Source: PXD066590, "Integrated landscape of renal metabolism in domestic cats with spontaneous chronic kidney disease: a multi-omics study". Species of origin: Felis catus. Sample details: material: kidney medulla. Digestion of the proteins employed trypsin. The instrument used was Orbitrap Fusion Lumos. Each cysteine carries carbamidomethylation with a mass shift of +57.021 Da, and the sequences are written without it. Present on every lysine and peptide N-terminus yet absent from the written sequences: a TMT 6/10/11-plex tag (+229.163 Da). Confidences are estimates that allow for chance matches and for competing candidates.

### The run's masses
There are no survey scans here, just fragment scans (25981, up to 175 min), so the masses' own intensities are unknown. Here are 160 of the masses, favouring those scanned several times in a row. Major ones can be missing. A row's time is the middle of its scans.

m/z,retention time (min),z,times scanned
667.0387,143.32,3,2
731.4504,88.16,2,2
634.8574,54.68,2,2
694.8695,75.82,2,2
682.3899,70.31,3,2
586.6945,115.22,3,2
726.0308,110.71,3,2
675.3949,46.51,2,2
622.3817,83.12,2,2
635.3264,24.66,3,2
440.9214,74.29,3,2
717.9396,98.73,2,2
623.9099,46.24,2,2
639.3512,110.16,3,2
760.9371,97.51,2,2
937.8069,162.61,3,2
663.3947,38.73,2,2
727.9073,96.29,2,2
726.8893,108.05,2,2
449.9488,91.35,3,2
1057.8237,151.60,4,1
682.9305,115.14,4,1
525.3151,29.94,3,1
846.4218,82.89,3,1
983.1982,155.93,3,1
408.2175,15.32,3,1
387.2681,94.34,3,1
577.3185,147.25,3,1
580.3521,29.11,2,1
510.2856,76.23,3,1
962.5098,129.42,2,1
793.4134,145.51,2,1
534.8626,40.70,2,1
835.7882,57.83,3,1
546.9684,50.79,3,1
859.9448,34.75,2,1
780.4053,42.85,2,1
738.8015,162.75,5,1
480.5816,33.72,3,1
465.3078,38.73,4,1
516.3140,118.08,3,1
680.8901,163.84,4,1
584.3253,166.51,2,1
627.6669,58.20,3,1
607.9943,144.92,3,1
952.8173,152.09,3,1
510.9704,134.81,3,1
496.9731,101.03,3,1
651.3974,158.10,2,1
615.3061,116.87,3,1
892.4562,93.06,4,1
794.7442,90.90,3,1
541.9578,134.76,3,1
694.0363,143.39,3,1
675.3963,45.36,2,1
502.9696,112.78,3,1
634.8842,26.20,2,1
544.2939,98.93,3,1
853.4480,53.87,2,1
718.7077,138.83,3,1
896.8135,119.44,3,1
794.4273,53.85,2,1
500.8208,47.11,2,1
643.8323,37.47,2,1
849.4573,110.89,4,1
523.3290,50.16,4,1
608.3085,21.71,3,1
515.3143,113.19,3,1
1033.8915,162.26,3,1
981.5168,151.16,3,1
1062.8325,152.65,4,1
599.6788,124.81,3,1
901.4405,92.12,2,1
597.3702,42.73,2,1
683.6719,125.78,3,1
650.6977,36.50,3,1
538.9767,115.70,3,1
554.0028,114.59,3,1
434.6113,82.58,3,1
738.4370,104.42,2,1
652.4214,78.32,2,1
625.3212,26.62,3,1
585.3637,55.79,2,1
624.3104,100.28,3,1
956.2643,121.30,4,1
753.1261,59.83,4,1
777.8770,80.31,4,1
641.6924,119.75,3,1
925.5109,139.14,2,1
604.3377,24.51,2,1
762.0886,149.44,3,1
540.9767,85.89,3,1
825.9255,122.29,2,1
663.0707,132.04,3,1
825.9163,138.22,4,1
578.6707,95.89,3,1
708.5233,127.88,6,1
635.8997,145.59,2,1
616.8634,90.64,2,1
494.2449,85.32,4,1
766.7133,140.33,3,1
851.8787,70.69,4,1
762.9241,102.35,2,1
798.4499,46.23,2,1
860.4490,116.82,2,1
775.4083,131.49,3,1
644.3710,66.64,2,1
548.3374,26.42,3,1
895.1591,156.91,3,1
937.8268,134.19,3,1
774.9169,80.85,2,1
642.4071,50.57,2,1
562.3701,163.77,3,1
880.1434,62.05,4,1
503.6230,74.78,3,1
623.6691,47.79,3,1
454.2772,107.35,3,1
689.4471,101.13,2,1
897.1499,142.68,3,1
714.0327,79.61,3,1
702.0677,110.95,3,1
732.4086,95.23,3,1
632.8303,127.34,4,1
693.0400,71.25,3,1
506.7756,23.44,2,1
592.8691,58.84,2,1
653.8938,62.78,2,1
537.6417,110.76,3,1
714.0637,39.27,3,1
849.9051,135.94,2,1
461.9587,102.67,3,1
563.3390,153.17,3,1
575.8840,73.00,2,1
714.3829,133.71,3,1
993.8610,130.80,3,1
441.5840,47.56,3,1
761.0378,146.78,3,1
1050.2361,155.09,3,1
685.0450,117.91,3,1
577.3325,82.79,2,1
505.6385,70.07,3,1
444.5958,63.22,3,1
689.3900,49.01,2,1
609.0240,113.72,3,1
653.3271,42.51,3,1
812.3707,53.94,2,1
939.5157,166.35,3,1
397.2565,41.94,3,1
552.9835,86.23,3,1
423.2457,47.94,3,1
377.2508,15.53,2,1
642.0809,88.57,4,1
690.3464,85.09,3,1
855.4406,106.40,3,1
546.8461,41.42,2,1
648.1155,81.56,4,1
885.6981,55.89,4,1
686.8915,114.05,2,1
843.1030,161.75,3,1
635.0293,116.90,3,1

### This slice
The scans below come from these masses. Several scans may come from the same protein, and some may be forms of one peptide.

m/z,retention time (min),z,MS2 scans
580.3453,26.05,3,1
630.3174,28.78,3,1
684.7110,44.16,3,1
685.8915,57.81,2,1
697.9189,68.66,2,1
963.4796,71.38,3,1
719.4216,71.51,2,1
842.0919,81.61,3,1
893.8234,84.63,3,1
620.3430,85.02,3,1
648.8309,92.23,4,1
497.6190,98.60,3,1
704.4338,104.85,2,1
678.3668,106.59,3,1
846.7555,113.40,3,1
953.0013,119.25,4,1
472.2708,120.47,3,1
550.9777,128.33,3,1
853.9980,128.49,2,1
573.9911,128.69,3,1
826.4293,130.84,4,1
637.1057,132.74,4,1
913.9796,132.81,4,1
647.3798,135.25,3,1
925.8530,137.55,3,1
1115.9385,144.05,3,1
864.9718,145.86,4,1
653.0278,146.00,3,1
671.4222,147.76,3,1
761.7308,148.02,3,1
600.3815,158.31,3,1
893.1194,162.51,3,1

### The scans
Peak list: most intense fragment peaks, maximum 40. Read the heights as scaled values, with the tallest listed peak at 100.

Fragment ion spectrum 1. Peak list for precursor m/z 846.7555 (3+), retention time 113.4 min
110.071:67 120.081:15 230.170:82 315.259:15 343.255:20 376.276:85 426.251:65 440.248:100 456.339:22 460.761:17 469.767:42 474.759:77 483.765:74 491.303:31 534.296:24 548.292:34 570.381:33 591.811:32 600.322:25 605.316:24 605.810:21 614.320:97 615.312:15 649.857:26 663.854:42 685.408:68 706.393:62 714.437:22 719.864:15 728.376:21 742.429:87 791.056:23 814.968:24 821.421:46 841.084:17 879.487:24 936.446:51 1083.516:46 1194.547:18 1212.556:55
Putative peptide: no confident match

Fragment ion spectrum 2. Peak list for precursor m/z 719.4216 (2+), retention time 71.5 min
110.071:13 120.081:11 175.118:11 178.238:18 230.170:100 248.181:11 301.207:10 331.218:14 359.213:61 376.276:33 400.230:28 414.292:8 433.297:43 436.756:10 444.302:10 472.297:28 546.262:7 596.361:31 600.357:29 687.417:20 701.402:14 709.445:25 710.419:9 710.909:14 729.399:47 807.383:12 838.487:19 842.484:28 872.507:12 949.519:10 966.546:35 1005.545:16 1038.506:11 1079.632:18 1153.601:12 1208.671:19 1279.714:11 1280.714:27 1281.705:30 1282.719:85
Putative peptide: EIQELYGK
Est. probability: 0.99
Protein: Matrilysin (MMP7, P55032)
Interpreted peaks:
whole tag: 230.170
b(1)+: 359.213
b(4)+: 729.399
y(2)+: 433.297
y(6)+: 966.546
y(1)+: 376.276
y(3)+: 596.361
b(3)+: 600.357
b(2)+: 472.297
b(5)+: 842.484
y(4)+: 709.445
y(5)+: 838.487
y(7)+: 1079.632
b(6)+: 1005.545
precursor-NH3++: 710.909
a(4)+: 701.402
a(1)+: 331.218
a(2)+: 444.302
y(6)-NH3+: 949.519
precursor-H2O++: 710.419

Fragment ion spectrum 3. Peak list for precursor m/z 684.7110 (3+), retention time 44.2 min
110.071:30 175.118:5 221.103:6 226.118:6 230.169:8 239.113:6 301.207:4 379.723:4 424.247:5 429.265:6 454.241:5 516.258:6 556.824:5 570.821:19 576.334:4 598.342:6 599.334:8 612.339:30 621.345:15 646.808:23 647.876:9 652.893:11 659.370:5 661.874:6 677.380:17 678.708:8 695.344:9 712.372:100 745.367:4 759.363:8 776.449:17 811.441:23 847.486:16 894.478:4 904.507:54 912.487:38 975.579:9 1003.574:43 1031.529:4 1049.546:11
Putative peptide: AQFTVAGVHTVPGSPQAR
Est. probability: 0.99
Protein: Tensin 1 (TNS1, A0ABI7Y9K7)
Interpreted peaks:
y(7)+: 712.372
b(7)+: 904.507
b(8)+: 1003.574
y(9)+: 912.487
Imm-H: 110.071
b(10)-H2O++: 612.339
y(8)+: 811.441
b(9)++: 570.821
b(5)+: 776.449
b(4)+: 677.380
b(6)+: 847.486
b(10)++: 621.345
y(10)+: 1049.546
y(7)-NH3+: 695.344
a(8)+: 975.579
precursor-H2O+++: 678.708
whole tag: 230.169
int(PQ): 226.118
int(HT): 239.113
b(2)+: 429.265
int(HT-H2O): 221.103
b(11)-H2O++: 661.874
y(1)+: 175.118
b(4)-H2O+: 659.370
y(4)-NH3+: 454.241
b(3)+: 576.334
y(9)-H2O+: 894.478
y(10)-H2O+: 1031.529
b(1)+: 301.207

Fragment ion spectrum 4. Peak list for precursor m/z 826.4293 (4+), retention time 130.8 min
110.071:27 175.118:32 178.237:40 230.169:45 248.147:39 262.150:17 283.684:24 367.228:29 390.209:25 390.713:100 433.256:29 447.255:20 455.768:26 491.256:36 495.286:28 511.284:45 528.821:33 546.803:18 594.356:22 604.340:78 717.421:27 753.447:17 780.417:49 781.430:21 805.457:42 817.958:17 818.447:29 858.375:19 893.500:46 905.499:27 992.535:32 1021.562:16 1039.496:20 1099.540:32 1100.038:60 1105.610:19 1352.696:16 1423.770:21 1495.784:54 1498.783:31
Putative peptide: HQVEGLQATFSGVHSFQDLSSTILTQSR
Est. probability: 0.99
Protein: Perilipin (PLIN3, A0ABI8AS21)
Interpreted peaks:
b(5)++: 390.713
y(5)+: 604.340
b(18)++ isotope: 1100.038
y(13)+: 1495.784
b(5)+: 780.417
b(6)+: 893.500
whole tag: 230.169
b(7)++: 511.284
b(2)++: 248.147
y(4)+: 491.256
y(1)+: 175.118
b(18)++: 1099.540
y(9)+: 992.535
b(1)+: 367.228
b(2)+: 495.286
y(8)+: 905.499
Imm-H: 110.071
y(6)+: 717.421
y(3)+: 390.209
b(3)+: 594.356
b(6)++: 447.255
y(10)+: 1105.610
b(8)++: 546.803
y(2)+: 262.150
b(7)+: 1021.562

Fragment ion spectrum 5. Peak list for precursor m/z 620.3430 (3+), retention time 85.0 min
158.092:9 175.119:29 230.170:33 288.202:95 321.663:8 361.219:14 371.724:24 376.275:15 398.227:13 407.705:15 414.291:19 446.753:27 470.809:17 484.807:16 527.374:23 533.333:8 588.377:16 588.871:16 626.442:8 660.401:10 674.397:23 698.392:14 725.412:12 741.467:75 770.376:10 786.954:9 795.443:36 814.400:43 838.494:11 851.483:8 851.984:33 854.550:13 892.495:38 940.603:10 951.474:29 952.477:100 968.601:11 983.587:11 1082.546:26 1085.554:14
Putative peptide: ALLVDLEPGTMDSIR
Est. probability: 0.98
Protein: a variant or close relative of Tubulin beta chain (TUBB, A0ABI8A0U8)
Interpreted peaks:
y(2)+: 288.202
b(5)+: 741.467
whole tag: 230.170
y(1)+: 175.119
b(3)+: 527.374
b(2)+: 414.291
b(6)+: 854.550
b(7)+: 983.587
y(1)-NH3+: 158.092
b(4)+: 626.442
Probably mixed in: ALGRDLLPPGGAPAGLR/3 at m/z 620.71, with y(8)+ 698.392, y(9)+ 795.443, y(10)+ 892.495, b(7)+ 968.601

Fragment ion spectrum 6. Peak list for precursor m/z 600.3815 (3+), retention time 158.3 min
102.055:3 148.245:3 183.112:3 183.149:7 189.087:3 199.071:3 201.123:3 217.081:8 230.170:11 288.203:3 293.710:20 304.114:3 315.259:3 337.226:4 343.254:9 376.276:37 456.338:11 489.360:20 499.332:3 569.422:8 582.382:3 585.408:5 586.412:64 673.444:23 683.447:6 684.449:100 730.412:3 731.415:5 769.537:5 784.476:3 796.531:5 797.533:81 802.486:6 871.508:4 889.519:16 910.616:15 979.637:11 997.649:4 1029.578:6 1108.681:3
Putative peptide: IILDLISESPIK
Est. probability: 0.99
Protein: Heterogeneous nuclear ribonucleoprotein K (HNRNPK, A0ABI7WK84)
Interpreted peaks:
b(4)+: 684.449
b(5)+: 797.533
y(3)+: 586.412
y(1)+: 376.276
y(4)+: 673.444
y(3)++: 293.710
y(2)+: 489.360
y(6)+: 889.519
b(6)+: 910.616
b(2)+: 456.338
whole tag: 230.170
b(7)-H2O+: 979.637
b(1)+: 343.254
b(3)+: 569.422
int(SE): 217.081
y(5)+: 802.486
a(5)+: 769.537
y(6)-H2O+: 871.508
y(4)++: 337.226
b(7)+: 997.649
int(SE-CO): 189.087
Imm-E: 102.055
int(SES): 304.114
y(5)-H2O+: 784.476
int(SE-H2O): 199.071
b(8)-H2O+: 1108.681
a(1)+: 315.259
int(IS-H2O): 183.112
int(IS): 201.123

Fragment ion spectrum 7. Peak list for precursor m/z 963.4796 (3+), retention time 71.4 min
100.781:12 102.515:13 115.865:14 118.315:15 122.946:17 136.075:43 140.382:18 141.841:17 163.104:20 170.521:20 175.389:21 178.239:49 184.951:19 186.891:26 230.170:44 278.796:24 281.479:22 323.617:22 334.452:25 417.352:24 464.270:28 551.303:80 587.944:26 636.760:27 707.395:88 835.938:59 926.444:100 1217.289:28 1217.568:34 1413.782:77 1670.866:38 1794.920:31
Putative peptide: AYSPYDYQPCPGGPNQSFRPK selected as M+1
Est. probability: 0.90
Protein: Tensin 1 (TNS1, A0ABI7Y9K7)
Interpreted peaks:
b(6)+: 926.444
y(11)++: 707.395
b(3)+: 551.303
y(11)+: 1413.782
y(13)++: 835.938
whole tag: 230.170
Imm-Y: 136.075
y(13)+: 1670.866
b(8)+: 1217.568
b(2)+: 464.270

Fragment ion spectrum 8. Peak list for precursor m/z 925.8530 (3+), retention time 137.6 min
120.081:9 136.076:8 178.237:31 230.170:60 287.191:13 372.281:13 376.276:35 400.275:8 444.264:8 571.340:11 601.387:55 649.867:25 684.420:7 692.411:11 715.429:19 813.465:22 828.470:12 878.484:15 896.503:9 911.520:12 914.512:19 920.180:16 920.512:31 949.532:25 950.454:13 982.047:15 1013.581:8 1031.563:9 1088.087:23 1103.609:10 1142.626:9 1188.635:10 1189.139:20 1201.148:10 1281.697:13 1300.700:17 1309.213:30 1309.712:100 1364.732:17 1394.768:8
Putative peptide: GIGNLETVERIPFIEYNPQK
Est. probability: 0.99
Protein: Sulfotransferase (LOC101091113, A0ABI7XJ22)
Interpreted peaks:
whole tag: 230.170
y(3)+: 601.387
y(1)+: 376.276
precursor-NH3+++ isotope: 920.512
b(15)++: 949.532
b(10)++: 649.867
b(17)++: 1088.087
b(6)+: 813.465
y(18)++ isotope: 1189.139
b(7)+: 914.512
y(4)+: 715.429
y(9)+: 1364.732
precursor-NH3+++: 920.180
y(5)+: 878.484
y(14)++: 982.047
b(1)+: 287.191
b(10)-NH3+: 1281.697
a(2)+: 372.281
b(13)++: 828.470
b(4)+: 571.340
y(18)++: 1188.635
Imm-F: 120.081
b(9)+: 1142.626
b(7)-H2O+: 896.503
b(8)+: 1013.581
Imm-Y: 136.076
b(2)+: 400.275
b(5)+: 684.420

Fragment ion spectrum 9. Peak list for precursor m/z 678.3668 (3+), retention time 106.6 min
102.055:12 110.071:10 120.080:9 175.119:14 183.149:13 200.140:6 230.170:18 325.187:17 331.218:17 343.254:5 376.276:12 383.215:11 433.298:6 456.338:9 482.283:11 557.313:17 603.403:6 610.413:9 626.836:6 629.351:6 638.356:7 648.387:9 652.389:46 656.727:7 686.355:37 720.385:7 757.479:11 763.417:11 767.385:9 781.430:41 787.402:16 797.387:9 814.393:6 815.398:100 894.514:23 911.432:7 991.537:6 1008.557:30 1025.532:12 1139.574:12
Putative peptide: TPEEEPLNLEGLVAHR
Est. probability: 0.99
Protein: Tensin 1 (TNS1, A0ABI7Y9K7)
Interpreted peaks:
b(5)+: 815.398
y(6)+: 652.389
y(7)+: 781.430
b(4)+: 686.355
y(9)+: 1008.557
y(8)+: 894.514
whole tag: 230.170
b(1)+: 331.218
b(3)+: 557.313
int(PLN): 325.187
a(5)+: 787.402
y(1)+: 175.119
b(7)+: 1025.532
Imm-E: 102.055
b(8)+: 1139.574
y(4)+: 482.283
y(7)-H2O+: 763.417
y(3)+: 383.215
Imm-H: 110.071
b(5)-H2O+: 797.387
y(9)-NH3+: 991.537

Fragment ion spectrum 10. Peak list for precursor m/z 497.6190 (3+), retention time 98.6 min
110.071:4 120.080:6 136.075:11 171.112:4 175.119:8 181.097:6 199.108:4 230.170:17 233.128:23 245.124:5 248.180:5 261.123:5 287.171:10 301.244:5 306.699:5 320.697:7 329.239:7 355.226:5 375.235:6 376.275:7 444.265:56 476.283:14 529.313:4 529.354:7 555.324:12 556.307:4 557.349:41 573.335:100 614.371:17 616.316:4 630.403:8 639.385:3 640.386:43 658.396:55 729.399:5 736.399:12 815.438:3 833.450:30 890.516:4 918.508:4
Putative peptide: VDLTPYPTISR
Est. probability: 0.99
Protein: maleylacetoacetate isomerase (GSTZ1, A0ABI7ZNH4)
Interpreted peaks:
y(5)+: 573.335
b(2)+: 444.265
b(4)+: 658.396
b(4)-H2O+: 640.386
b(3)+: 557.349
y(7)+: 833.450
int(PY-CO): 233.128
whole tag: 230.170
y(4)+: 476.283
y(6)+: 736.399
y(5)-H2O+: 555.324
Imm-Y: 136.075
y(5)++: 287.171
y(1)+: 175.119
a(4)+: 630.403
b(1)+: 329.239
a(3)+: 529.354
y(3)+: 375.235
int(TP-H2O): 181.097
int(PY): 261.123
a(1)+: 301.244
y(2)-NH3+: 245.124
a(6)+: 890.516
y(5)-NH3+: 556.307
int(TP): 199.108
b(6)+: 918.508
int(TP-CO): 171.112
y(7)-H2O+: 815.438

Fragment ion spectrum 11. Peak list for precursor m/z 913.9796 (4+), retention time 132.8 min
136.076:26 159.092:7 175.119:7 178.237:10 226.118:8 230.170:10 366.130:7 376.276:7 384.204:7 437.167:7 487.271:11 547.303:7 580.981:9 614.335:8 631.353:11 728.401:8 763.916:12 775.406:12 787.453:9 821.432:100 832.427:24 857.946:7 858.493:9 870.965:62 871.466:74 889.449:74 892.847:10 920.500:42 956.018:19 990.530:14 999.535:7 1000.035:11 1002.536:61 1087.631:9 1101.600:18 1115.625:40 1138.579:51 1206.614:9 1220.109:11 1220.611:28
Putative peptide: QEPQPQRPPPAADVVASYDYLVIGGGSGGLASAR
Est. probability: 0.99
Protein: Glutathione-disulfide reductase (A0ABI7YTM7)
Interpreted peaks:
b(13)++: 821.432
b(14)++ isotope: 871.466
y(11)+: 889.449
b(14)++: 870.965
y(12)+: 1002.536
b(19)++: 1138.579
b(15)++: 920.500
b(20)++ isotope: 1220.611
Imm-Y: 136.076
y(10)+: 832.427
b(16)++: 956.018
y(13)+: 1101.600
b(17)-H2O++: 990.530
b(12)++: 763.916
y(9)+: 775.406
b(20)++: 1220.109
b(17)++ isotope: 1000.035
b(2)+: 487.271
y(7)+: 631.353
whole tag: 230.170
b(11)++: 728.401
int(PQ): 226.118
int(ASYD): 437.167
int(SYD): 366.130
b(17)++: 999.535
b(7)++: 547.303
y(1)+: 175.119

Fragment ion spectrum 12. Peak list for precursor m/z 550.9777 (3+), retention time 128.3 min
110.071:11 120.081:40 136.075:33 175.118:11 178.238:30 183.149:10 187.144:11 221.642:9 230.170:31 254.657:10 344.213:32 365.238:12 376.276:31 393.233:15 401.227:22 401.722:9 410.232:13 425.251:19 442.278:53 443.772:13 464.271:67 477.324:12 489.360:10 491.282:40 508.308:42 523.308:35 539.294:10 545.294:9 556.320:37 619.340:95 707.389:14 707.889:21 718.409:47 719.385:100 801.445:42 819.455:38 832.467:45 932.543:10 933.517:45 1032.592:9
Putative peptide: NFQVTIYNPLGR
Est. probability: 0.99
Protein: Lysosomal alpha-mannosidase (MAN2B1, O46432)
Interpreted peaks:
y(6)+: 719.385
b(3)+: 619.340
y(4)+: 442.278
b(4)+: 718.409
y(8)+: 933.517
y(7)+: 832.467
b(5)-H2O+: 801.445
b(2)+: 491.282
Imm-F: 120.081
b(5)+: 819.455
y(5)+: 556.320
Imm-Y: 136.075
b(1)+: 344.213
whole tag: 230.170
y(4)-NH3+: 425.251
y(1)+: 175.118
b(6)+: 932.543
y(5)-NH3+: 539.294
y(4)++: 221.642
y(9)+: 1032.592

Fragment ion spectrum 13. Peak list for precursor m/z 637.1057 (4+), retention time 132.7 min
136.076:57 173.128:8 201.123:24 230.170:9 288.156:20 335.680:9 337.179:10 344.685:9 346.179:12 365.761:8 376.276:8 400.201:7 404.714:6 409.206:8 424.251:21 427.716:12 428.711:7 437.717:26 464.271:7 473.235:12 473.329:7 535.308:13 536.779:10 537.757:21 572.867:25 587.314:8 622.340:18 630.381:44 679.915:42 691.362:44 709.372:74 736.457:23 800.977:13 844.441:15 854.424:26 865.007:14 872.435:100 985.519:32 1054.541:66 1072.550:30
Putative peptide: GHYTEGAELVDSVLDVVRK
Est. probability: 0.99
Protein: Tubulin beta chain (TUBB, A0ABI8A0U8)
Interpreted peaks:
Imm-Y: 136.076
y(9)++: 630.381
y(10)++: 679.915
b(6)++: 437.717
y(8)++: 572.867
y(11)++: 736.457
b(2)+: 424.251
b(8)++: 537.757
y(14)++: 865.007
y(12)++: 800.977
b(7)++: 473.235
whole tag: 230.170
b(4)-H2O++: 335.680
b(4)++: 344.685
b(5)++: 409.206
b(3)+: 587.314
y(4)++: 365.761
y(1)+: 376.276
b(5)-H2O++: 400.201
b(6)-H2O++: 428.711

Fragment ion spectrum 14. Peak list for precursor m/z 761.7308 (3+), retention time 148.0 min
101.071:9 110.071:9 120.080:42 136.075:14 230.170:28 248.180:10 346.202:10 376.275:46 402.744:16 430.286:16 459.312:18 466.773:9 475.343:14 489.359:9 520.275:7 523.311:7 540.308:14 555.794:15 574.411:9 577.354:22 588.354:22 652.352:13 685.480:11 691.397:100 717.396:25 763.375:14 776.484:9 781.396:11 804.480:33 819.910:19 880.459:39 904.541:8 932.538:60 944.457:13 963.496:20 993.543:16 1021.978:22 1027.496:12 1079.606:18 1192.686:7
Putative peptide: SLFNIQFLM[Oxidation]YEEM[Oxidation]K
Est. probability: 0.99
Protein: Sulfotransferase (LOC101091113, A0ABI7XJ22)
Interpreted peaks:
b(4)+: 691.397
b(6)+: 932.538
y(1)+: 376.275
Imm-F: 120.080
y(5)-CH4SO+: 880.459
b(5)+: 804.480
whole tag: 230.170
y(4)-CH4SO+: 717.396
y(3)-CH4SO+: 588.354
b(3)+: 577.354
y(2)-CH4SO+: 459.312
b(7)+: 1079.606
b(2)+: 430.286
Imm-Y: 136.075
y(5)+: 944.457
y(3)+: 652.352
y(6)-CH4SO+: 1027.496
y(4)+: 781.396
Imm-Q: 101.071
a(5)+: 776.484
a(6)+: 904.541
b(8)+: 1192.686
y(2)+: 523.311

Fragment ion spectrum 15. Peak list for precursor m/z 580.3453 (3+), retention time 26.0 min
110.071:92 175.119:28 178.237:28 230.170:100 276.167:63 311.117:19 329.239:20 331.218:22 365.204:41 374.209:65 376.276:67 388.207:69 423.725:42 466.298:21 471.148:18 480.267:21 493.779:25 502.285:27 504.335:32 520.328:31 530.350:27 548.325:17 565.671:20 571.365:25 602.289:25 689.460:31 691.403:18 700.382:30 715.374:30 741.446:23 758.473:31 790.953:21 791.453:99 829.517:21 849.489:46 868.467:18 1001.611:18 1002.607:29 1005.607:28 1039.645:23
Putative peptide: QGSPTPALPEKR
Est. probability: 0.99
Protein: Tensin 1 (TNS1, A0ABI7Y9K7)
Interpreted peaks:
whole tag: 230.170
y(4)+: 758.473
y(7)++: 520.328
b(5)+: 700.382
y(1)+: 175.119
b(3)+: 502.285
y(7)+: 1039.645
y(4)-NH3+: 741.446
y(3)++: 331.218
b(7)+: 868.467
y(11)++: 691.403

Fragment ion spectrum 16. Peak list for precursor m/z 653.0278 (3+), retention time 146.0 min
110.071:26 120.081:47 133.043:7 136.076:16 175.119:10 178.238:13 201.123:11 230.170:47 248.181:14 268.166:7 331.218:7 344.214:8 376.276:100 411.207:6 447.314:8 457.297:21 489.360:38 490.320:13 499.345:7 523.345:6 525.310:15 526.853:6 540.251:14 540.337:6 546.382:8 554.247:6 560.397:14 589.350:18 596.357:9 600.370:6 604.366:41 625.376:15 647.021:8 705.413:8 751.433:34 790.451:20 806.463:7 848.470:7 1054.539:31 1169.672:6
Putative peptide: NLFFSTDIDDAIK
Est. probability: 0.99
Protein: UDP-glucose 6-dehydrogenase (UGDH, A0ABI7YGM7)
Interpreted peaks:
y(1)+: 376.276
Imm-F: 120.081
whole tag: 230.170
b(3)+: 604.366
y(2)+: 489.360
b(4)+: 751.433
b(7)+: 1054.539
b(2)+: 457.297
y(5)+: 790.451
y(3)+: 560.397
b(1)+: 344.214
precursor-H2O+++: 647.021

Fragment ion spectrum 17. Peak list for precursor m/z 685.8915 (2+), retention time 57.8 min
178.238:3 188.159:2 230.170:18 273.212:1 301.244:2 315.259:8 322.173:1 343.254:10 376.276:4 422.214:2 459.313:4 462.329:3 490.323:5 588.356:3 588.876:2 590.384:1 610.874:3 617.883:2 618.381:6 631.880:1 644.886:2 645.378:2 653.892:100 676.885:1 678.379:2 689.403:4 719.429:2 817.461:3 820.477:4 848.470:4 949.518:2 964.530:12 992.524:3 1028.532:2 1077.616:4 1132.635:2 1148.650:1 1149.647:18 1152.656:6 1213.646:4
Putative peptide: IFQTEM[Oxidation]K
Est. probability: 0.99
Protein: Sulfotransferase (LOC101091113, A0ABI7XJ22)
Interpreted peaks:
precursor-CH4SO++: 653.892
whole tag: 230.170
y(6)-CH4SO+: 964.530
b(1)+: 343.254
a(1)+: 315.259
b(3)+: 618.381
b(2)+: 490.323
b(5)+: 848.470
y(2)-CH4SO+: 459.313
a(5)+: 820.477
y(4)-CH4SO+: 689.403
y(1)+: 376.276
y(5)-CH4SO+: 817.461
a(2)+: 462.329
y(3)-CH4SO+: 588.356
y(6)+: 1028.532
b(4)+: 719.429
precursor-H2O++: 676.885
a(3)+: 590.384

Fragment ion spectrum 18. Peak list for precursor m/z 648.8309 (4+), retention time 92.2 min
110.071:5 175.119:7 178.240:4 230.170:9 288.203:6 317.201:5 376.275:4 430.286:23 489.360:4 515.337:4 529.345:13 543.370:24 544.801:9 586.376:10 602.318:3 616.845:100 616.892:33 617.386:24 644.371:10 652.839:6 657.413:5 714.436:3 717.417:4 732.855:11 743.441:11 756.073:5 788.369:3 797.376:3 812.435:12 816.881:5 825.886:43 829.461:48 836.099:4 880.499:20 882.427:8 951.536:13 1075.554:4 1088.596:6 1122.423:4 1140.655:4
Putative peptide: SLLNGDIGECTDHAHVDLQLR
Est. probability: 0.99
Protein: Cystatin kininogen-type domain-containing protein (KNG1, A0ABI7ZEX4)
Interpreted peaks:
b(6)+: 829.461
y(14)++: 825.886
b(3)+: 543.370
b(2)+: 430.286
y(7)+: 880.499
y(8)+: 951.536
y(4)+: 529.345
b(6)-NH3+: 812.435
y(6)+: 743.441
y(12)++: 732.855
y(5)+: 644.371
whole tag: 230.170
y(9)++: 544.801
y(15)++: 882.427
y(1)+: 175.119
y(9)+: 1088.596
y(2)+: 288.203
y(11)++: 652.839
b(1)+: 317.201
b(4)+: 657.413
Imm-H: 110.071
y(14)-H2O++: 816.881
y(13)-H2O++: 788.369
b(5)+: 714.436
y(13)++: 797.376
y(10)++: 602.318

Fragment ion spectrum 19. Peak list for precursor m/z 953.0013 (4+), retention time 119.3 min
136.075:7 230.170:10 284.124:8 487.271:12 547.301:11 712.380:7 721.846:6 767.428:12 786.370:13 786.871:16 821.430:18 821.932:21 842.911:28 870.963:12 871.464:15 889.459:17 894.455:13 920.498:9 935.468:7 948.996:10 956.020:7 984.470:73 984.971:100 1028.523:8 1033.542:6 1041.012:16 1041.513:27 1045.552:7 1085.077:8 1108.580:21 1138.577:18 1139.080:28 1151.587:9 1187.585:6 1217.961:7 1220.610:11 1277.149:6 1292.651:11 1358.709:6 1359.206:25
Compared with scan 11, this peptide measures about 156.09 Da heavier. Shared peaks include scan 11's b(2)+, b(7)++, b(13)++, b(14)++, b(15)++, b(16)++ and b(19)++. Shifted by that mass: scan 11's y(11)+ to 1045.552 (y(12)+ here).
Putative peptide: QEPQPQRPPPAADVVASYDYLVIGGGSGGLASARR
Est. probability: 0.90
Protein: Glutathione-disulfide reductase (A0ABI7YTM7)
Interpreted peaks:
b(19)++ isotope: 1139.080
b(13)++ isotope: 821.932
b(13)++: 821.430
b(19)++: 1138.577
b(14)++ isotope: 871.464
b(14)++: 870.963
y(16)++: 767.428
b(2)+: 487.271
b(7)++: 547.301
whole tag: 230.170
b(15)++: 920.498
y(12)-NH3+: 1028.523
b(16)++: 956.020
Imm-Y: 136.075
y(12)+: 1045.552
b(4)+: 712.380
y(28)++: 1358.709

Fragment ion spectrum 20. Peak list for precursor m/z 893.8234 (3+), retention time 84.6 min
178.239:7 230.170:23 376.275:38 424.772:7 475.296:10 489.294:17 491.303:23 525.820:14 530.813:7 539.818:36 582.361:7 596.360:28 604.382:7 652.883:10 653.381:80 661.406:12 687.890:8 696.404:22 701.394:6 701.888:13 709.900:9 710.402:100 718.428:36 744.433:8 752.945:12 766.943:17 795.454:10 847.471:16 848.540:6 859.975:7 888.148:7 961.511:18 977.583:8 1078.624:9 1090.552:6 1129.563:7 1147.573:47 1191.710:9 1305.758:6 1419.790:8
Putative peptide: KFNETLNNIGENEGGIDK
Est. probability: 0.99
Protein: 1,4-alpha-glucan-branching enzyme (GBE1, Q6T308)
Interpreted peaks:
b(8)++: 710.402
b(7)++: 653.381
y(9)+: 1147.573
y(1)+: 376.275
y(5)+: 718.428
b(5)++: 539.818
b(6)++: 596.360
whole tag: 230.170
y(2)+: 491.303
y(7)+: 961.511
b(9)++: 766.943
b(4)++: 489.294
y(6)+: 847.471
b(8)-NH3++: 701.888
y(4)+: 661.406
b(10)++: 795.454
b(6)+: 1191.710
b(5)+: 1078.624
b(4)+: 977.583
b(8)+: 1419.790
b(5)-H2O++: 530.813
b(11)++: 859.975
precursor-NH3+++: 888.148
b(3)++: 424.772
y(3)+: 604.382
y(9)-H2O+: 1129.563
b(3)+: 848.540
b(7)+: 1305.758
y(8)+: 1090.552

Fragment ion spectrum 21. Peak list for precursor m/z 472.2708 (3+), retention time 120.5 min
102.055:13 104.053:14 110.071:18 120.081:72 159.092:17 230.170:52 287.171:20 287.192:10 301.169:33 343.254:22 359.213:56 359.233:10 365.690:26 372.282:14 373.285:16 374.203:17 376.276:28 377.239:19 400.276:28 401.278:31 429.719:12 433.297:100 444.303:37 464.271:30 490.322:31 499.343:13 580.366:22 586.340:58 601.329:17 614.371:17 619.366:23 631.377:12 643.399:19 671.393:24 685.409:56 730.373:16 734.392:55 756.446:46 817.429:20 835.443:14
Putative peptide: FLEDTFGK
Est. probability: 0.99
Protein: Lysosomal alpha-mannosidase (MAN2B1, O46432)
Interpreted peaks:
y(2)+: 433.297
Imm-F: 120.081
b(4)+: 734.392
whole tag: 230.170
b(2)+: 490.322
y(1)+: 376.276
b(3)+: 619.366
y(3)+: 580.366
b(5)-H2O+: 817.429
b(1)+: 377.239
b(5)+: 835.443
Imm-E: 102.055

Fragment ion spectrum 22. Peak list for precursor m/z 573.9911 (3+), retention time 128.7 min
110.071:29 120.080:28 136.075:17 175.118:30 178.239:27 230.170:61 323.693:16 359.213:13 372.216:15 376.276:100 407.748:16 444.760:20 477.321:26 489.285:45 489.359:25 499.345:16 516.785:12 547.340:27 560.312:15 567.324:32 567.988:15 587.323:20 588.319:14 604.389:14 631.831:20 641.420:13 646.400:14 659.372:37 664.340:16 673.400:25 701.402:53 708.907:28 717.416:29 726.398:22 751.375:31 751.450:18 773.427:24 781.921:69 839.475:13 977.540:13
Putative peptide: ELDRLLSGFGVER
Est. probability: 0.99
Protein: Tensin 1 (TNS1, A0ABI7Y9K7)
Interpreted peaks:
whole tag: 230.170
b(10)++: 659.372
y(10)++: 567.324
y(7)+: 751.375
y(1)+: 175.118
Imm-F: 120.080
b(11)++: 708.907
b(12)++: 773.427
b(4)-NH3+: 726.398
b(3)+: 587.323
y(6)+: 664.340
b(4)++: 372.216
precursor-H2O+++: 567.988
b(5)-NH3+: 839.475
y(9)+: 977.540
b(1)+: 359.213

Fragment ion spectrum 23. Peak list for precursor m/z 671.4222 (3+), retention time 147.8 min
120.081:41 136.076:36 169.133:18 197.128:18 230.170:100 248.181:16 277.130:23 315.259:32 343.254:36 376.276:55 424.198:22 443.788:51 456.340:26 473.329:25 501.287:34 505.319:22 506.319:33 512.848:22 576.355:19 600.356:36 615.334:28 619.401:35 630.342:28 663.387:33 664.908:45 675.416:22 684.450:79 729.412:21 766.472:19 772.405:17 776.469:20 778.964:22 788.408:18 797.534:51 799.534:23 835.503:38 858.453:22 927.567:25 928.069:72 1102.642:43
Relative to scan 6, this peptide measures about 213.12 Da heavier. Recurring here: scan 6's b(1)+, b(2)+, b(4)+ and b(5)+. Moved by the same mass, divided by the ion's charge: that scan's y(3)+ to 799.534 (y(5)+ here), y(4)++ to 443.788 (y(6)++ here), y(6)+ to 1102.642 (y(8)+ here).
Putative peptide: IILDLISESPIKGR
Est. probability: 0.99
Protein: Heterogeneous nuclear ribonucleoprotein K (HNRNPK, A0ABI7WK84)
Interpreted peaks:
whole tag: 230.170
b(4)+: 684.450
b(5)+: 797.534
y(6)++: 443.788
y(10)++: 664.908
y(8)+: 1102.642
y(13)++: 835.503
b(1)+: 343.254
a(1)+: 315.259
b(2)+: 456.340
y(5)+: 799.534
y(12)++: 778.964

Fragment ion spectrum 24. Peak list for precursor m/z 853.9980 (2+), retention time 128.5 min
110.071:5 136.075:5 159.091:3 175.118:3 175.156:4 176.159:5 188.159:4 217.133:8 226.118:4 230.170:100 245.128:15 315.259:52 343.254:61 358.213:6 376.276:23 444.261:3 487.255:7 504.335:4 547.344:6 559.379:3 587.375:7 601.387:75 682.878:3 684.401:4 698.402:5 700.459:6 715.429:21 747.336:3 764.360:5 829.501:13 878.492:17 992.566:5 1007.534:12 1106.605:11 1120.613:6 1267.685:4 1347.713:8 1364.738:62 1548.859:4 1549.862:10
Compared with scan 8, the neutral mass is about 1068.56 Da lighter. The peaks in common include that scan's y(1)+, y(3)+, y(4)+, y(5)+ and y(9)+.
Putative peptide: IPFIEYNPQK
Est. probability: 0.99
Protein: Sulfotransferase (LOC101091113, A0ABI7XJ22)
Interpreted peaks:
whole tag: 230.170
y(3)+: 601.387
y(9)+: 1364.738
b(1)+: 343.254
a(1)+: 315.259
y(1)+: 376.276
y(4)+: 715.429
y(5)+: 878.492
int(PF): 245.128
b(5)+: 829.501
y(6)+: 1007.534
b(7)+: 1106.605
int(PF-CO): 217.133
y(9)-NH3+: 1347.713
int(PFIE): 487.255
b(3)+: 587.375
int(PFI): 358.213
b(4)+: 700.459
y(7)+: 1120.613
y(4)-NH3+: 698.402
Imm-Y: 136.075
b(6)+: 992.566
int(PFIEYN): 764.360
y(8)+: 1267.685
y(2)+: 504.335
int(PQ): 226.118
y(9)++: 682.878
a(3)+: 559.379

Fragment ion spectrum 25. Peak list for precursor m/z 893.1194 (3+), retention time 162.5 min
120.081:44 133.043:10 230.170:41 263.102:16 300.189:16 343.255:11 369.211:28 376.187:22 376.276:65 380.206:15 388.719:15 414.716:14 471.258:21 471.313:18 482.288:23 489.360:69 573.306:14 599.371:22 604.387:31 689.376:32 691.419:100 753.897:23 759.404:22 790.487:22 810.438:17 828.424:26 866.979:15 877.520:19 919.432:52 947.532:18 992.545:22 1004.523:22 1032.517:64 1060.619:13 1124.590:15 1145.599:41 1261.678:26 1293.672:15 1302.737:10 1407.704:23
Putative peptide: LQQCCILFDFMDSVSDLK
Est. probability: 0.99
Protein: Serine/threonine-protein phosphatase 2A 56 kDa regulatory subunit (PPP2R5A, A0ABI7W6Y6)
Interpreted peaks:
y(4)+: 691.419
y(2)+: 489.360
y(1)+: 376.276
b(6)+: 1032.517
b(5)+: 919.432
Imm-F: 120.081
whole tag: 230.170
b(7)+: 1145.599
y(3)+: 604.387
b(9)+: 1407.704
b(3)+: 599.371
y(5)+: 790.487
int(LFD): 376.187
y(7)+: 992.545
a(6)+: 1004.523
b(4)+: 759.404
y(6)+: 877.520
b(2)+: 471.313
int(FD): 263.102
b(1)+: 343.255
Imm-C(cam): 133.043

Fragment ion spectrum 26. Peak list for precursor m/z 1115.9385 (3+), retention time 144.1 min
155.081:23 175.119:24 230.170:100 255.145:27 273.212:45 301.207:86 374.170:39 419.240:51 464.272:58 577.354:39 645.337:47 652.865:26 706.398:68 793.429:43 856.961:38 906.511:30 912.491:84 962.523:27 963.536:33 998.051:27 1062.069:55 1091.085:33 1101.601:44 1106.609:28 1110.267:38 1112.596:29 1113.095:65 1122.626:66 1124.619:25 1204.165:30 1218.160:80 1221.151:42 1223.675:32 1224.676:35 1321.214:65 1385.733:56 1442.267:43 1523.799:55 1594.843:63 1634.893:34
Putative peptide: AYLESLGPSRPSPQPLAETPIPGLPEFPR
Est. probability: 0.99
Protein: Tensin 1 (TNS1, A0ABI7Y9K7)
Interpreted peaks:
whole tag: 230.170
b(1)+: 301.207
y(8)+: 912.491
b(4)+: 706.398
y(10)+: 1122.626
b(19)++ isotope: 1113.095
b(2)+: 464.272
b(18)++: 1062.069
y(3)+: 419.240
y(5)+: 645.337
a(1)+: 273.212
b(5)+: 793.429
int(PEF): 374.170
b(3)+: 577.354
precursor-NH3+++: 1110.267
b(14)++: 856.961
y(11)+ isotope: 1224.676
b(7)+: 963.536
y(20)-H2O++: 1091.085
y(11)+: 1223.675
b(6)+: 906.511
b(19)++: 1112.596
y(2)-NH3+: 255.145
y(1)+: 175.119
int(GP): 155.081

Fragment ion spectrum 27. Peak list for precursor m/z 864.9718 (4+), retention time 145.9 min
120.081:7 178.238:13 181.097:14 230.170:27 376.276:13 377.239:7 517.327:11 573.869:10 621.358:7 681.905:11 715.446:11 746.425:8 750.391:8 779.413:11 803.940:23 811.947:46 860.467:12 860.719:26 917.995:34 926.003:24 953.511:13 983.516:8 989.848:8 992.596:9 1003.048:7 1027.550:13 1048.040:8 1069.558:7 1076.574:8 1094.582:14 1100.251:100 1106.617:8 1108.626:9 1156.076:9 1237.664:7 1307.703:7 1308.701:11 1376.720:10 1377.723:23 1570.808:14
Putative peptide: FLGKELSEEDLDAVVRQATFENMK
Est. probability: 0.99
Protein: Sulfotransferase (LOC101091113, A0ABI7XJ22)
Interpreted peaks:
y(12)++: 811.947
b(12)++: 917.995
whole tag: 230.170
precursor-NH3++++: 860.719
y(14)++: 926.003
b(10)++: 803.940
b(13)++: 953.511
y(23)+++: 1027.550
y(1)+: 376.276
b(5)++: 517.327
b(8)++: 681.905
b(6)++: 573.869
y(18)++: 1156.076
y(22)+++: 989.848
y(15)++: 983.516
y(16)++: 1048.040
b(9)++: 746.425
b(1)+: 377.239
y(3)+: 621.358
Imm-F: 120.081
b(14)++: 1003.048
y(7)+: 1069.558

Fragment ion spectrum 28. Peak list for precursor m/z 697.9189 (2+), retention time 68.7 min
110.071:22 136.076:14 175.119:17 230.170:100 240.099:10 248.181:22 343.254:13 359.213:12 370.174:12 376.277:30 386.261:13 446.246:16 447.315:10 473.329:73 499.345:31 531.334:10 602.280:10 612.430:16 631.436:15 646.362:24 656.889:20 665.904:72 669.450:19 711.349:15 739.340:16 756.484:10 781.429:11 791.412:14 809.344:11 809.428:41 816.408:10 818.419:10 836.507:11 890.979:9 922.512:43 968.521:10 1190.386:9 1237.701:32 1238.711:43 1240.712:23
Putative peptide: ESLSYIPK
Est. probability: 0.99
Protein: Pleckstrin homology and RhoGEF domain containing G3 (PLEKHG3, A0ABI8A828)
Interpreted peaks:
whole tag: 230.170
y(2)+: 473.329
b(6)+: 922.512
b(5)+: 809.428
y(1)+: 376.277
b(4)+: 646.362
b(2)+: 446.246
Imm-Y: 136.076
b(5)-H2O+: 791.412
b(1)+: 359.213
y(5)+: 836.507
a(5)+: 781.429
a(3)+: 531.334

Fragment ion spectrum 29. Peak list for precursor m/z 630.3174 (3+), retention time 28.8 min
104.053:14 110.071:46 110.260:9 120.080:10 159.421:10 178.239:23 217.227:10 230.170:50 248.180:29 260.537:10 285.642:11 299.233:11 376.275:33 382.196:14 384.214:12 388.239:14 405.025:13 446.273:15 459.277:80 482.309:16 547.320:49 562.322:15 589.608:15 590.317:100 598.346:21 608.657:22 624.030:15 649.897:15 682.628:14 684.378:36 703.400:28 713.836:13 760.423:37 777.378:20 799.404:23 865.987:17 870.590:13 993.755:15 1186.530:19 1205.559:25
Putative peptide: SAAMLGNSEDHTALSR
Est. probability: 0.99
Protein: Sorting nexin-2 (SNX2, A0ABI7YB64)
Interpreted peaks:
b(4)+: 590.317
b(3)+: 459.277
whole tag: 230.170
y(5)+: 547.320
Imm-H: 110.071
b(6)+: 760.423
y(6)+: 684.378
b(5)+: 703.400
b(10)+: 1205.559
y(7)+: 799.404
a(4)+: 562.322
y(4)+: 446.273
b(2)+: 388.239
Imm-M: 104.053

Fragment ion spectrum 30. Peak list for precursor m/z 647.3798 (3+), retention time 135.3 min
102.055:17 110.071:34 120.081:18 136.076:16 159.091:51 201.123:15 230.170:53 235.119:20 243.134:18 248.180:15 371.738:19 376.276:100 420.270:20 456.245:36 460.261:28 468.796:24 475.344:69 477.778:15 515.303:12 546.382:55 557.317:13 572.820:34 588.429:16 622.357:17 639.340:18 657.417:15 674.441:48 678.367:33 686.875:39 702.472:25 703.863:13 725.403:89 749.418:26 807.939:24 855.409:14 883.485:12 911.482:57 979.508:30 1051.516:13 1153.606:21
Putative peptide: TEPPAWLELQAVK
Est. probability: 0.99
Protein: Myosin VIIB (MYO7B, A0ABI7YG53)
Interpreted peaks:
y(1)+: 376.276
b(5)+: 725.403
y(2)+: 475.344
b(6)+: 911.482
y(3)+: 546.382
whole tag: 230.170
Imm-W: 159.091
y(4)+: 674.441
b(2)+: 460.261
b(8)+: 1153.606
int(LE): 243.134
Imm-E: 102.055
y(4)-NH3+: 657.417
b(3)+: 557.317
a(6)+: 883.485

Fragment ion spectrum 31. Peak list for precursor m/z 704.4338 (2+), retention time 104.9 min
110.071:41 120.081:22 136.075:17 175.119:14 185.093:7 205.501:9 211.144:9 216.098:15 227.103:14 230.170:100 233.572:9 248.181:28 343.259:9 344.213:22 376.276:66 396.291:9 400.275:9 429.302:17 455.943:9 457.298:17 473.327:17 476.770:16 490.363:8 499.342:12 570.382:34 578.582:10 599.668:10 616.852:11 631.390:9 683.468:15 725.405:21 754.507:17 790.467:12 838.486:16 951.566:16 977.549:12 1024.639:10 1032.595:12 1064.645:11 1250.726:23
Putative peptide: NILLAYDK
Est. probability: 0.99
Protein: Myosin VIIB (MYO7B, A0ABI7YG53)
Interpreted peaks:
whole tag: 230.170
y(1)+: 376.276
b(3)+: 570.382
b(1)+: 344.213
y(4)+: 725.405
a(2)+: 429.302
Imm-Y: 136.075
b(5)+: 754.507
b(2)+: 457.298
y(5)+: 838.486
y(6)+: 951.566
b(4)+: 683.468
b(7)+: 1032.595
y(7)+: 1064.645

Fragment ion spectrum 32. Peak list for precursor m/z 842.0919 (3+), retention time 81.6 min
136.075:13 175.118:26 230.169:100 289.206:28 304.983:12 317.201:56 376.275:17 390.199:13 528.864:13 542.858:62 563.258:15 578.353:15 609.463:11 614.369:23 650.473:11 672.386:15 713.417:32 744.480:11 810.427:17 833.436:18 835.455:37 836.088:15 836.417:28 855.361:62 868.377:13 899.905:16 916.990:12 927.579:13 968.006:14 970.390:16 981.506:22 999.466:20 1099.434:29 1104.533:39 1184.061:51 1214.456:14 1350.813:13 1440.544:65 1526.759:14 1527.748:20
Putative peptide: SPLSLKPEDEDYEVCER
Est. probability: 0.99
Protein: Vacuolar protein sorting 13 homolog A (VPS13A, A0ABI7YWS2)
Interpreted peaks:
whole tag: 230.169
y(11)+: 1440.544
b(6)++: 542.858
y(6)+: 855.361
b(1)+: 317.201
y(16)++: 1104.533
b(11)++: 835.455
b(9)++: 713.417
y(8)+: 1099.434
precursor-NH3+++: 836.417
a(1)+: 289.206
y(1)+: 175.118
b(4)+: 614.369
b(13)++: 981.506
y(14)++: 999.466
y(7)+: 970.390
y(4)+: 563.258
precursor-H2O+++: 836.088
y(9)+: 1214.456
Imm-Y: 136.075
b(12)++: 916.990

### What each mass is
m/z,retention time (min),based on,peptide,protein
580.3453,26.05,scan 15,QGSPTPALPEKR,TNS1
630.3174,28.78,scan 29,SAAMLGNSEDHTALSR,SNX2
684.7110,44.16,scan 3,AQFTVAGVHTVPGSPQAR,TNS1
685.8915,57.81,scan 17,IFQTEM[Oxidation]K,Sulfotransferase (A0ABI7XJ22)
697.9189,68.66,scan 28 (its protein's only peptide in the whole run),ESLSYIPK,PLEKHG3 (rests on one peptide)
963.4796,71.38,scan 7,AYSPYDYQPCPGGPNQSFRPK selected as M+1,TNS1
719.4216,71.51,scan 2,EIQELYGK,MMP7
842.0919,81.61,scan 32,SPLSLKPEDEDYEVCER,VPS13A
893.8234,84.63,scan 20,KFNETLNNIGENEGGIDK,GBE1
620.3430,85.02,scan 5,ALLVDLEPGTMDSIR,a variant or close relative of TUBB
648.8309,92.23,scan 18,SLLNGDIGECTDHAHVDLQLR,KNG1
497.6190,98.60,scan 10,VDLTPYPTISR,GSTZ1
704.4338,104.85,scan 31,NILLAYDK,MYO7B
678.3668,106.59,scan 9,TPEEEPLNLEGLVAHR,TNS1
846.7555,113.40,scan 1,unknown,-
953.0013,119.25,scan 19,QEPQPQRPPPAADVVASYDYLVIGGGSGGLASARR,Glutathione-disulfide reductase (A0ABI7YTM7)
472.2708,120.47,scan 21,FLEDTFGK,MAN2B1
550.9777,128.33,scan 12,NFQVTIYNPLGR,MAN2B1
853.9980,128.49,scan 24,IPFIEYNPQK,Sulfotransferase (A0ABI7XJ22)
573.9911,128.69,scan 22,ELDRLLSGFGVER,TNS1
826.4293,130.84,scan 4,HQVEGLQATFSGVHSFQDLSSTILTQSR,PLIN3
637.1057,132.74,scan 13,GHYTEGAELVDSVLDVVRK,TUBB
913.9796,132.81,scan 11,QEPQPQRPPPAADVVASYDYLVIGGGSGGLASAR,Glutathione-disulfide reductase (A0ABI7YTM7)
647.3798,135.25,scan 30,TEPPAWLELQAVK,MYO7B
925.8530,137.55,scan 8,GIGNLETVERIPFIEYNPQK,Sulfotransferase (A0ABI7XJ22)
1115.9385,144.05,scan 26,AYLESLGPSRPSPQPLAETPIPGLPEFPR,TNS1
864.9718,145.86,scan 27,FLGKELSEEDLDAVVRQATFENMK,Sulfotransferase (A0ABI7XJ22)
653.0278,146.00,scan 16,NLFFSTDIDDAIK,UGDH
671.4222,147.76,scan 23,IILDLISESPIKGR,HNRNPK
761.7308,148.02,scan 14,SLFNIQFLM[Oxidation]YEEM[Oxidation]K,Sulfotransferase (A0ABI7XJ22)
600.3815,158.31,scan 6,IILDLISESPIK,HNRNPK
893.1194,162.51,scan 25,LQQCCILFDFMDSVSDLK,PPP2R5A

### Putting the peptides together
- Scans 3, 7, 9, 15, 22 and 26: 6 peptides of Tensin 1 (TNS1, A0ABI7Y9K7). These scans cover residues 585-597, 823-851, 944-964, 1012-1027, 1330-1347 and 1544-1555 of its 1901 residues.
- Scans 5 and 13: 2 peptides of Tubulin beta chain (TUBB, A0ABI8A0U8) or of its close relatives.
- Scans 6 and 23: 2 peptides of Heterogeneous nuclear ribonucleoprotein K (HNRNPK, A0ABI7WK84). These scans cover residues 208-221 of its 464 residues.
- Scans 8, 14, 17, 24 and 27: 5 peptides of Sulfotransferase (LOC101091113, A0ABI7XJ22). These scans cover residues 84-103, 193-206, 219-242 and 289-295 of its 308 residues.
- Scans 11 and 19: 2 peptides of Glutathione-disulfide reductase (A0ABI7YTM7). These scans cover residues 46-80 of its 561 residues.
- Scans 12 and 21: 2 peptides of Lysosomal alpha-mannosidase (MAN2B1, O46432). These scans cover residues 179-186 and 511-522 of its 1007 residues.
- Scans 30 and 31: 2 peptides of Myosin VIIB (MYO7B, A0ABI7YG53). These scans cover residues 1180-1192 and 1978-1985 of its 2115 residues.